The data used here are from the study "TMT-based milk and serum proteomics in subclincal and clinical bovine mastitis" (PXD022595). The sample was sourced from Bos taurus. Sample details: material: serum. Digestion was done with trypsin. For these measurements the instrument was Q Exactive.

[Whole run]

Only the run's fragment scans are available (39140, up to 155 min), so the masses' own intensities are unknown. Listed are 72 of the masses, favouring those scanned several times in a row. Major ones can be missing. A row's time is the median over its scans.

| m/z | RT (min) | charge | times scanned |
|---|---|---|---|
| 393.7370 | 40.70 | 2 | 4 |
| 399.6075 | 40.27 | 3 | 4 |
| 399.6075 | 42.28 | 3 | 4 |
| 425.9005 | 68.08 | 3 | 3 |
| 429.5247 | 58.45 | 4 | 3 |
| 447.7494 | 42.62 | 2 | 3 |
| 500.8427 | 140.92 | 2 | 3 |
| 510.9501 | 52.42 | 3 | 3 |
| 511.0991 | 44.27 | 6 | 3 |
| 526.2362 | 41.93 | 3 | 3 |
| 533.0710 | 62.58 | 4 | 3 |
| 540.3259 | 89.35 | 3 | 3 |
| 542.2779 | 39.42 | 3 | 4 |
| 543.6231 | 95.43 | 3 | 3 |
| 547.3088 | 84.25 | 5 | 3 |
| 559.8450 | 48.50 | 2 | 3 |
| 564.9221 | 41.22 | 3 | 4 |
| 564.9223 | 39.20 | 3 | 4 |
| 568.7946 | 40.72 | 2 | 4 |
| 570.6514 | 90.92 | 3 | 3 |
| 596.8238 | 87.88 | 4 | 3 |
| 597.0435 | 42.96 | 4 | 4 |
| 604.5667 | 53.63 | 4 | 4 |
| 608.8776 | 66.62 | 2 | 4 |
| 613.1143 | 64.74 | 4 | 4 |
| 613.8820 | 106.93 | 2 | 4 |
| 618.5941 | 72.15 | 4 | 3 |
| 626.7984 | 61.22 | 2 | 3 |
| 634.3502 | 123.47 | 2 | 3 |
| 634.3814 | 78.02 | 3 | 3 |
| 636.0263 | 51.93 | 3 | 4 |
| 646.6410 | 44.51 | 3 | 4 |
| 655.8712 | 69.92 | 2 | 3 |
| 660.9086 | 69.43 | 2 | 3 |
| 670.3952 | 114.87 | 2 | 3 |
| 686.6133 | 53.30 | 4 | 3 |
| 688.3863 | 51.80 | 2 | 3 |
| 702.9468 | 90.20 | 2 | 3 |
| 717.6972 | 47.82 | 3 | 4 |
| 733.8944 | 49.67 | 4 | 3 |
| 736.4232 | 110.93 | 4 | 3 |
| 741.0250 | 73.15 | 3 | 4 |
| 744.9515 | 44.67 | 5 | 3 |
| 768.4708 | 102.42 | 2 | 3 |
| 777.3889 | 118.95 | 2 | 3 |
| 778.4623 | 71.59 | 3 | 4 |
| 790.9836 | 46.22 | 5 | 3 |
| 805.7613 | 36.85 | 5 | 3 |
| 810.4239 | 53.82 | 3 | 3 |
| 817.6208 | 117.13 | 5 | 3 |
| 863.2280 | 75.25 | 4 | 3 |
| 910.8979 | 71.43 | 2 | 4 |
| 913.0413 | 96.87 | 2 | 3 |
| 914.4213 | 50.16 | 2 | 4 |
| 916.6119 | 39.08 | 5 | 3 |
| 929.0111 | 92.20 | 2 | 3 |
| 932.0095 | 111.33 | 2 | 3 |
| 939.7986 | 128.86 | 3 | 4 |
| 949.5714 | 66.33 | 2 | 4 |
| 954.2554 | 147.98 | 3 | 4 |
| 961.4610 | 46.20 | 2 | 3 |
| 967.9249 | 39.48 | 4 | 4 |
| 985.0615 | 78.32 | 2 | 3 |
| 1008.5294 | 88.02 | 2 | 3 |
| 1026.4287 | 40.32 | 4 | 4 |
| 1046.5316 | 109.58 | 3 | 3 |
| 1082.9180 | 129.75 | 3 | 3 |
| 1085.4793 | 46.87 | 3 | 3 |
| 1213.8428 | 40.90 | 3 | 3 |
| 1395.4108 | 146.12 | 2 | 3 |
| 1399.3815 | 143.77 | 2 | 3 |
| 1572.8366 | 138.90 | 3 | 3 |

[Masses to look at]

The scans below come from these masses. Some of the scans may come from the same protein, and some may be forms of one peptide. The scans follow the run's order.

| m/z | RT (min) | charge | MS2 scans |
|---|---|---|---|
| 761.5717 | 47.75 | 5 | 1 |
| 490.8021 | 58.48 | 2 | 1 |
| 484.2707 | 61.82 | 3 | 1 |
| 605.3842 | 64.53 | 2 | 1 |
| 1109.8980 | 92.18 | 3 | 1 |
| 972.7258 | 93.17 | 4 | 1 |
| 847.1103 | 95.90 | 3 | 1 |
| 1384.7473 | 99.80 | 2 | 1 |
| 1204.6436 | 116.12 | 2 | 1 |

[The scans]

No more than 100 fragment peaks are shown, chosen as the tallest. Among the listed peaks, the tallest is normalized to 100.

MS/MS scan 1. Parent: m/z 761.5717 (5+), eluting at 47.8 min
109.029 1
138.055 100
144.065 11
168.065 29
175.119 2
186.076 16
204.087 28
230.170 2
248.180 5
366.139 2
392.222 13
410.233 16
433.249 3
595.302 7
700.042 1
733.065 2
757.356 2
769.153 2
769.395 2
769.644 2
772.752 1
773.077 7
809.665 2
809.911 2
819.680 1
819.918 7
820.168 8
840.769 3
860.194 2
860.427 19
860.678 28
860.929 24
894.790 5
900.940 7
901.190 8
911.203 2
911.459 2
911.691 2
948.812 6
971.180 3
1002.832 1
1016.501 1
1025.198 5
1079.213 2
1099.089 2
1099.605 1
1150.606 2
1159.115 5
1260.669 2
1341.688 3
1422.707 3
Explained peaks: no ion series assigned
Best hit: no confident match

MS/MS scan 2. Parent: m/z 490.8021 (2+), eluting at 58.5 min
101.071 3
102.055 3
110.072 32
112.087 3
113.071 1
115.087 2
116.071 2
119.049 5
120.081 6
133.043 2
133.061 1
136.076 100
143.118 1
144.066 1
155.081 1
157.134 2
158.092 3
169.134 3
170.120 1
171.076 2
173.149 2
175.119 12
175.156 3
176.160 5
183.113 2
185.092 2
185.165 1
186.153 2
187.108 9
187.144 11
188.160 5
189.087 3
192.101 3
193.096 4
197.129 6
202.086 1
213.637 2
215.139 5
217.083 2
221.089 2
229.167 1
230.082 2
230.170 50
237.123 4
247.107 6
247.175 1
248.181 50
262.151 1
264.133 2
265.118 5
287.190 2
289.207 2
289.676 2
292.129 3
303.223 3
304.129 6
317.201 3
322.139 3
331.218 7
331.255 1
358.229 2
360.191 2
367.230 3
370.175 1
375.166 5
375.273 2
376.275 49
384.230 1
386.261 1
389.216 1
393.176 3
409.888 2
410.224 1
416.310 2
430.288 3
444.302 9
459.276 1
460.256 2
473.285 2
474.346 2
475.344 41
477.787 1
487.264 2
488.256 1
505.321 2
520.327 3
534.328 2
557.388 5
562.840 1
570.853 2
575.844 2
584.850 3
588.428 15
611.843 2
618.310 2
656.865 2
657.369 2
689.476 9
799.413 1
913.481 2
Explained peaks: y1 +K(+229.16) 376.28, y2 +V 475.34, y3 +L 588.43, y4 +T 689.48, b3 +AGY 292.13, b4 +T 393.18, b4-H2O 375.17, a2 101.07, a3 264.13, int(GYT-H2O) 304.13, int(GYT) 322.14, imm Y 136.08, intact tag 230.17
Best hit: AGYTLVK(+229.16)
ID confidence: 0.90
Protein: Hemopexin (HPX, Q3SZV7)

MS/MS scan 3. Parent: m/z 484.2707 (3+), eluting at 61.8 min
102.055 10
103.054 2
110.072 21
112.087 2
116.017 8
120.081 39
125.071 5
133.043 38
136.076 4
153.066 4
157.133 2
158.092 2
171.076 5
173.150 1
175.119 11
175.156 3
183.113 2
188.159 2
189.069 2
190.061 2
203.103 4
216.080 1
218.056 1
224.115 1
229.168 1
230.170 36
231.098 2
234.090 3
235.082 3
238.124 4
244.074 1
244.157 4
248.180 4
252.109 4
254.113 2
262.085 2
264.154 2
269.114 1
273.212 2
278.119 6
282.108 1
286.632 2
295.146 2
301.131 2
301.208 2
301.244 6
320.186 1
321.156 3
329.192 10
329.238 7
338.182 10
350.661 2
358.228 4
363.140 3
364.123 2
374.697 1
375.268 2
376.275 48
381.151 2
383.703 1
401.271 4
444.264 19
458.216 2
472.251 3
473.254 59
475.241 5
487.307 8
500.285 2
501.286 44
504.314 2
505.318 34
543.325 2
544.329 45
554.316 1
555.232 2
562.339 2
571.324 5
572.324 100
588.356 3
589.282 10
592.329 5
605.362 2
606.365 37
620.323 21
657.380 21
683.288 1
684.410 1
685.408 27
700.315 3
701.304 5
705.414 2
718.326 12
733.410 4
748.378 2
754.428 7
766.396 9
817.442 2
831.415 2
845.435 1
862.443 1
Explained peaks: y1 +K(+229.16) 376.28, y2 +E 505.32, y3 +T 606.37, y4 +C(+57.02) 766.40, y4++ 383.70, b1 +(+229.16)-V 329.24, b2 +D 444.26, b3 +G 501.29, b4 +A 572.32, b5 +L 685.41, b6 +C(+57.02) 845.44, y2-H2O 487.31, y2-H2O++ 244.16, y3-H2O 588.36, y4-H2O 748.38, y4-H2O++ 374.70, b4-H2O 554.32, a1 301.24, a4 544.33, a6 817.44, int(TE-CO) 203.10, int(TE) 231.10, int(C(+57.02)T-CO) 234.09, int(C(+57.02)T-H2O) 244.07, int(C(+57.02)T) 262.09, imm E 102.06, imm C(cam) 133.04, intact tag 230.17
Best hit: (+229.16)-VDGALC(+57.02)TEK(+229.16)
ID confidence: 0.99
Protein: Hemopexin (HPX, Q3SZV7)
Likely also present: (+229.16)-AGDFLENHYR (3+, m/z 484.25): y1 175.12, y2 338.18, b2 358.23, b3 473.25, y3 475.24, y4 589.28, b4 620.32, y5 718.33, b5 733.41, y6 831.42

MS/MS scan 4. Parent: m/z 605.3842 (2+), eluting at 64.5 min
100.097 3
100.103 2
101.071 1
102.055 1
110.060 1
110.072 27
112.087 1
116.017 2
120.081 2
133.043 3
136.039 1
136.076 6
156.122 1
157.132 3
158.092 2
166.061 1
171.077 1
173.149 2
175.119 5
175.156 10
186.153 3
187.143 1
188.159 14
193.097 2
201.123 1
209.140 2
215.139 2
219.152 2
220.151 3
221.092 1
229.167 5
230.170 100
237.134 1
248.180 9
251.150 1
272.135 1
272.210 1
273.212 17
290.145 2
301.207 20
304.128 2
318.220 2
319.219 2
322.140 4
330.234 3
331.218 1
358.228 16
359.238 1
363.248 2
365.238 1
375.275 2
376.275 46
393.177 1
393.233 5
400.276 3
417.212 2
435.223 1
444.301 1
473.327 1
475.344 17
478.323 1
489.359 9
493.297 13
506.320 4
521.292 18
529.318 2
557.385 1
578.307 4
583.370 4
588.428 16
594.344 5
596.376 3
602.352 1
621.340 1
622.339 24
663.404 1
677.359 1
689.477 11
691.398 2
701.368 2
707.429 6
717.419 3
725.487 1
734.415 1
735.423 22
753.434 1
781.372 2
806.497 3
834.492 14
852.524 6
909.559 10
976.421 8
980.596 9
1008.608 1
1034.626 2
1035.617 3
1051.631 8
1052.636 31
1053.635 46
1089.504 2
Compared with scan 2, this peptide measures about 229.16 Da heavier. Shared peaks include scan 2's y1, y2, y3 and y4. Shifted by that mass: that scan's b3 to 521.29, b4 to 622.34.
Explained peaks: y1 +K(+229.16) 376.28, y2 +V 475.34, y3 +L 588.43, y4 +T 689.48, y6 +GY 909.56, b1 +(+229.16)-A 301.21, b2 +G 358.23, b3 +Y 521.29, b4 +T 622.34, b5 +L 735.42, b6 +V 834.49, b5-H2O 717.42, a1 273.21, a2 330.23, a3 493.30, a4 594.34, a5 707.43, a6 806.50, parent-H2O++ 596.38, int(GYT-H2O) 304.13, int(GYT) 322.14, int(GYTL) 435.22, imm Y 136.08, intact tag 230.17
Best hit: (+229.16)-AGYTLVK(+229.16)
ID confidence: 0.99
Protein: Hemopexin (HPX, Q3SZV7)

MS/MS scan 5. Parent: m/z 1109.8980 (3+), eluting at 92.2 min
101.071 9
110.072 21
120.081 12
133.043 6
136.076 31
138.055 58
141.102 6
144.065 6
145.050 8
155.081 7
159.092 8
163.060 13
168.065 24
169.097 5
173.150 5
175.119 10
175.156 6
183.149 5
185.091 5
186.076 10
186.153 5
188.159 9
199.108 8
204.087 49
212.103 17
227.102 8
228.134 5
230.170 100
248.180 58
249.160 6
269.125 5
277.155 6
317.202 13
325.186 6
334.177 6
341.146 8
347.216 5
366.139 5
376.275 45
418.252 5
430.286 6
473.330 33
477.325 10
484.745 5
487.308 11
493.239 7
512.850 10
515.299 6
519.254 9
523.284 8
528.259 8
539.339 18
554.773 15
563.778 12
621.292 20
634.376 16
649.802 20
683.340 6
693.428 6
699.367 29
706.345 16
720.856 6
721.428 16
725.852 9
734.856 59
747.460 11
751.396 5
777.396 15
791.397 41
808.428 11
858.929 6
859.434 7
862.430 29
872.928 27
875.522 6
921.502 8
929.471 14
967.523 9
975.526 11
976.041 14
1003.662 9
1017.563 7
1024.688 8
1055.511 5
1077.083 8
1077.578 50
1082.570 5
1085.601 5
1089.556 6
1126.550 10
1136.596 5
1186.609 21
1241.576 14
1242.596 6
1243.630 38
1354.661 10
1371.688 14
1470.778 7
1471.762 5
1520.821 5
Explained peaks: y1 +K(+229.16) 376.28, y2 +Y 539.34, y3 +C(+57.02) 699.37, y4 +Y 862.43, y6 +NL 1089.56, y7 +P 1186.61, y8 +G 1243.63, y9 +Q 1371.69, b1 +(+229.16)-S 317.20, b2 +L 430.29, b3 +G 487.31, b7++ 484.75, b8 +S 1055.51, b8++ 528.26, b9 +A 1126.55, b9++ 563.78, b10 +N(+0.98) 1241.58, b10++ 621.29, b11++ +G 649.80, b12++ +L 706.35, b13++ +G 734.86, b14++ +L 791.40, b15++ +Y 872.93, b16++ +L 929.47, y9-NH3 1354.66, b8-H2O++ 519.25, b9-H2O++ 554.77, b13-H2O++ 725.85, int(GP) 155.08, int(PN) 212.10, int(VQ) 228.13, int(LY-CO) 249.16, int(GPN) 269.13, int(LY) 277.16, int(PNL) 325.19, int(GLY) 334.18, imm Q 101.07, imm H 110.07, imm C(cam) 133.04, imm Y 136.08, intact tag 230.17
Best hit: (+229.16)-SLGPHSC(+57.02)SAN(+0.98)GLGLYLVQGPNLYC(+57.02)YK(+229.16)
ID confidence: 0.99
Protein: Hemopexin (HPX, Q3SZV7)

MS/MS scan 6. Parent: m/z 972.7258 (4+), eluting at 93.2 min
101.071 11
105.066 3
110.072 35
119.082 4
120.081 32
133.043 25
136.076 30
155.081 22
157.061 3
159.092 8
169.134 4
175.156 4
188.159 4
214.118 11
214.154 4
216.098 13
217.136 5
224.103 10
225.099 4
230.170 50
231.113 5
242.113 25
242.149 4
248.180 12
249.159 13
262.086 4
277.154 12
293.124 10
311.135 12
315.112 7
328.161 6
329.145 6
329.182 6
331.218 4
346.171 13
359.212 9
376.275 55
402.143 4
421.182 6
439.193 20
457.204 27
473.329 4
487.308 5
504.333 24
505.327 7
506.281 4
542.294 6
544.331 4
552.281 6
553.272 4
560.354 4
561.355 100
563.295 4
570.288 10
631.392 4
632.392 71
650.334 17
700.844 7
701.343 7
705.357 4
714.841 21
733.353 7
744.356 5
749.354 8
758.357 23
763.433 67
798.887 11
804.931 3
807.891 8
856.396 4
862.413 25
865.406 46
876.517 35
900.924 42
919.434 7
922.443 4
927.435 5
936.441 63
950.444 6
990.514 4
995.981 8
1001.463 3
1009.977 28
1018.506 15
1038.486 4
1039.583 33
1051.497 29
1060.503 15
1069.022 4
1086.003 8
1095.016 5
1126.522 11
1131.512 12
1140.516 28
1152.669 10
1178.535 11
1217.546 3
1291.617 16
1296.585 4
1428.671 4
Explained peaks: y1 +K(+229.16) 376.28, y2 +Q 504.33, y3 +G 561.36, y4 +A 632.39, y5 +M 763.43, y6 +I 876.52, y7 +Y 1039.58, y8 +L 1152.67, y13++ 804.93, b1 +(+229.16)-E 359.21, b2 +F 506.28, b4 +GS 650.33, b6 +PD 862.41, b7 +G 919.43, b8 +V 1018.51, b9 +C(+57.02) 1178.54, b10 +L 1291.62, b11 +H 1428.67, b11++ 714.84, b12++ +S 758.36, b13++ +V 807.89, b14++ +D 865.41, b15++ +A 900.92, b16++ +A 936.44, b17++ +F 1009.98, b18++ +T 1060.50, b19++ +C(+57.02) 1140.52, b21++ +PG 1217.55, y2-NH3 487.31, y3-NH3 544.33, b12-H2O++ 749.35, b13-H2O++ 798.89, b14-H2O++ 856.40, b16-H2O++ 927.44, b18-H2O++ 1051.50, b19-H2O++ 1131.51, a1 331.22, a8 990.51, int(PG) 155.08, int(QL-CO) 214.15, int(SQ) 216.10, int(GSP-H2O) 224.10, int(HS) 225.10, int(GSP) 242.11, int(QL) 242.15, int(LY-CO) 249.16, int(TC(+57.02)) 262.09, int(LY) 277.15, int(C(+57.02)PG) 315.11, int(PGSS) 329.15, int(SQL) 329.18, int(C(+57.02)PGS) 402.14, int(HSVD) 439.19, int(PGSSQ) 457.20, int(PGSSQL) 570.29, imm Q 101.07, imm H 110.07, imm F 120.08, imm C(cam) 133.04, imm Y 136.08, intact tag 230.17
Best hit: (+229.16)-EFGSPDGVC(+57.02)LHSVDAAFTC(+57.02)PGSSQLYIMAGQK(+229.16)
ID confidence: 0.99
Protein: Hemopexin (HPX, Q3SZV7)

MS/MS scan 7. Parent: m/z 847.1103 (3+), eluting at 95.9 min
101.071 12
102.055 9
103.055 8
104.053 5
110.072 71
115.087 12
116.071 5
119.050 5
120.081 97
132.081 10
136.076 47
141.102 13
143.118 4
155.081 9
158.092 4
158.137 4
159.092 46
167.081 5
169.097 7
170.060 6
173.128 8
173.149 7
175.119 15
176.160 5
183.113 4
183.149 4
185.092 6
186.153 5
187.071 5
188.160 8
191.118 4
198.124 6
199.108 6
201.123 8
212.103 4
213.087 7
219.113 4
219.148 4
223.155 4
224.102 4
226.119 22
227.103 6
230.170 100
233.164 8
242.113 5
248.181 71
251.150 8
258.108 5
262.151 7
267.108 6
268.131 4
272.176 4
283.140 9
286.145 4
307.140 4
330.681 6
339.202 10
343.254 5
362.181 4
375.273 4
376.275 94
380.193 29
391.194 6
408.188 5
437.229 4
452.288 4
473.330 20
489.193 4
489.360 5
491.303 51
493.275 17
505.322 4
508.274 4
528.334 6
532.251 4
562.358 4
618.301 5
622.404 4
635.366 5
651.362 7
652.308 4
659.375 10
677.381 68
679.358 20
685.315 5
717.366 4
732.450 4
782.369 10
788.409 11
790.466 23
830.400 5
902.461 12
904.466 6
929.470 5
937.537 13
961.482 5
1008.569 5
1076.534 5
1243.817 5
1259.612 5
Explained peaks: y1 +K(+229.16) 376.28, y2 +D 491.30, y3 +W 677.38, y4 +L 790.47, y5 +F 937.54, y6 +A 1008.57, b3 +IEH 380.19, b4 +L 493.28, b5 +W 679.36, b7 +PQ 904.47, b8 +G 961.48, y3-H2O 659.38, y3-NH3++ 330.68, b3-H2O 362.18, a5 651.36, int(GP) 155.08, int(PS-H2O) 167.08, int(TV-CO) 173.13, int(TV-H2O) 183.11, int(PS) 185.09, int(DA) 187.07, int(AF-CO) 191.12, int(PQ-CO) 198.12, int(TV) 201.12, int(AF) 219.11, int(HL-CO) 223.16, int(GPS-H2O) 224.10, int(PQ) 226.12, int(GPS) 242.11, int(HL) 251.15, int(DAA) 258.11, int(EH) 267.11, int(PQG) 283.14, int(HLW) 437.23, imm Q 101.07, imm E 102.06, imm H 110.07, imm F 120.08, imm W 159.09, intact tag 230.17
Best hit: IEHLWPQGPSTVDAAFLWDK(+229.16)
ID confidence: 0.99
Protein: Hemopexin (HPX, Q3SZV7)

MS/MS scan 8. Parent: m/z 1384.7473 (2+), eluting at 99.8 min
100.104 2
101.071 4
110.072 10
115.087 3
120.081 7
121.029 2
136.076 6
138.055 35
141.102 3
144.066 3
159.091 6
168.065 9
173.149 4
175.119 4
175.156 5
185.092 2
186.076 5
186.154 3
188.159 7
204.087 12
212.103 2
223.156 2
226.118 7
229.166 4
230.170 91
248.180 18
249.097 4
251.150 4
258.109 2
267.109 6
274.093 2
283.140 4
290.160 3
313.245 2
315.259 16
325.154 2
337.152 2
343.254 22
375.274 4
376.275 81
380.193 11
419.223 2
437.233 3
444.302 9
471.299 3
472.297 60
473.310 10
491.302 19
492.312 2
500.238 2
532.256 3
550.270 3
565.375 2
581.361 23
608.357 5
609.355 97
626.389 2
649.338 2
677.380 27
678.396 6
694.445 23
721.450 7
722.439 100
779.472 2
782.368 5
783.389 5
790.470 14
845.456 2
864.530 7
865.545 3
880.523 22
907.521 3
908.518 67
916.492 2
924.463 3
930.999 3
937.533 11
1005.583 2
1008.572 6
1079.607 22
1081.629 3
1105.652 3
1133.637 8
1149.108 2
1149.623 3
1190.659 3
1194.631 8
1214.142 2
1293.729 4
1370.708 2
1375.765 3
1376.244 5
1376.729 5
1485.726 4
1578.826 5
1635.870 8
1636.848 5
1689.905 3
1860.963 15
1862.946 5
Compared with scan 7, this peptide measures about 229.17 Da heavier. Shared peaks include scan 7's y1, y2, y3, y4, y5 and y6. Shifted by that mass: that scan's b3 to 609.36, b4 to 722.44, b5 to 908.52, b7 to 1133.64, b8 to 1190.66.
Explained peaks: y1 +K(+229.16) 376.28, y2 +D 491.30, y3 +W 677.38, y4 +L 790.47, y5 +F 937.53, y6 +A 1008.57, y7 +A 1079.61, y8 +D 1194.63, y9 +V 1293.73, y12 +PST 1578.83, y13 +G 1635.87, y15 +PQ 1860.96, y15++ 931.00, y18++ +HLW 1149.11, b1 +(+229.16)-I 343.25, b2 +E 472.30, b3 +H 609.36, b4 +L 722.44, b5 +W 908.52, b6 +P 1005.58, b7 +Q 1133.64, b8 +G 1190.66, b13 1689.91, b13++ 845.46, b15++ +AA 916.49, y10-H2O 1376.73, a1 315.26, a2 444.30, a3 581.36, a4 694.45, a5 880.52, parent-H2O++ 1375.77, parent-NH3++ 1376.24, int(PS) 185.09, int(HL-CO) 223.16, int(PQ) 226.12, int(EH-H2O) 249.10, int(HL) 251.15, int(DAA) 258.11, int(EH) 267.11, int(PQG) 283.14, int(EHL) 380.19, int(PSTVD) 500.24, imm Q 101.07, imm H 110.07, imm F 120.08, imm W 159.09, intact tag 230.17
Best hit: (+229.16)-IEHLWPQGPSTVDAAFLWDK(+229.16)
ID confidence: 0.99
Protein: Hemopexin (HPX, Q3SZV7)

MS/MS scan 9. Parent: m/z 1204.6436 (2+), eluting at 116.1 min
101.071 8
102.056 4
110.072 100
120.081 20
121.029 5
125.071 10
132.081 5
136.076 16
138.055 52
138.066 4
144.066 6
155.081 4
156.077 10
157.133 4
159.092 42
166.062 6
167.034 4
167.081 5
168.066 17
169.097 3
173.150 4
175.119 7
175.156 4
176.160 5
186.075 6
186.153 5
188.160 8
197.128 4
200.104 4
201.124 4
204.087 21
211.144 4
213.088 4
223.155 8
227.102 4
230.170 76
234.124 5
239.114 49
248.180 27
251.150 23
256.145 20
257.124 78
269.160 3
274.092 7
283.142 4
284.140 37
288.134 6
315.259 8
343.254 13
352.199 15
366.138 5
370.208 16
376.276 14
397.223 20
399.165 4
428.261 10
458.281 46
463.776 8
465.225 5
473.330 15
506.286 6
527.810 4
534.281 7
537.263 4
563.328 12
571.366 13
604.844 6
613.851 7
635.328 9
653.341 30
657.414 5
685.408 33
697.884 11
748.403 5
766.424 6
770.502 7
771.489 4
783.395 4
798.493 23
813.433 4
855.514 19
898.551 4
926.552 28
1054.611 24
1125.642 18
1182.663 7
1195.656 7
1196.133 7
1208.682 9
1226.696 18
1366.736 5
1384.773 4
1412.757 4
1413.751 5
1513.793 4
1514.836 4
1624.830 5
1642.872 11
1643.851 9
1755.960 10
Explained peaks: y2 +HT 257.12, y3 +L 370.21, y5 +PW 653.34, y6 +L 766.42, b1 +(+229.16)-L 343.25, b2 +D 458.28, b3 +L 571.37, b4 +N 685.41, b5 +L 798.49, b6 +G 855.51, b7 +A 926.55, b8 +Q 1054.61, b9 +A 1125.64, b10 +T 1226.70, b13 +WTE 1642.87, b14 +L 1755.96, y1-H2O 102.06, y2-H2O 239.11, y3-H2O 352.20, y5-H2O 635.33, b10-H2O 1208.68, a1 315.26, a4 657.41, a5 770.50, a7 898.55, parent-NH3++ 1196.13, int(AQ) 200.10, int(LP) 211.14, int(LH-CO) 223.16, int(LH) 251.15, int(PW-CO) 256.15, int(PW) 284.14, int(TW) 288.13, int(LPW) 397.22, int(PWLH) 534.28, imm Q 101.07, imm H 110.07, imm W 159.09, intact tag 230.17
Best hit: (+229.16)-LDLNLGAQATWTELPWLHT
ID confidence: 0.99
Protein: Hemopexin (HPX, Q3SZV7)

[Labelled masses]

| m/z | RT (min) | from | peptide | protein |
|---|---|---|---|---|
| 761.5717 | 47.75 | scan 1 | unknown | - |
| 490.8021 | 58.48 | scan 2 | AGYTLVK(+229.16) | HPX |
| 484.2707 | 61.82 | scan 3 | (+229.16)-VDGALC(+57.02)TEK(+229.16) | HPX |
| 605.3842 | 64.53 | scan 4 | (+229.16)-AGYTLVK(+229.16) | HPX |
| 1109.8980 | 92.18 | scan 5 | (+229.16)-SLGPHSC(+57.02)SAN(+0.98)GLGLYLVQGPNLYC(+57.02)YK(+229.16) | HPX |
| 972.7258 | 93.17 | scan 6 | (+229.16)-EFGSPDGVC(+57.02)LHSVDAAFTC(+57.02)PGSSQLYIMAGQK(+229.16) | HPX |
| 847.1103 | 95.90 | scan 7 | IEHLWPQGPSTVDAAFLWDK(+229.16) | HPX |
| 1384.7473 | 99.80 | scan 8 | (+229.16)-IEHLWPQGPSTVDAAFLWDK(+229.16) | HPX |
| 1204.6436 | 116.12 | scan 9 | (+229.16)-LDLNLGAQATWTELPWLHT | HPX |

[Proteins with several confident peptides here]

- Scans 2, 3, 4, 5, 6, 7, 8 and 9: 6 peptides of Hemopexin (HPX, Q3SZV7). These scans cover residues 290-309, 326-332, 341-372, 376-394 and 396-430 of its 459 residues.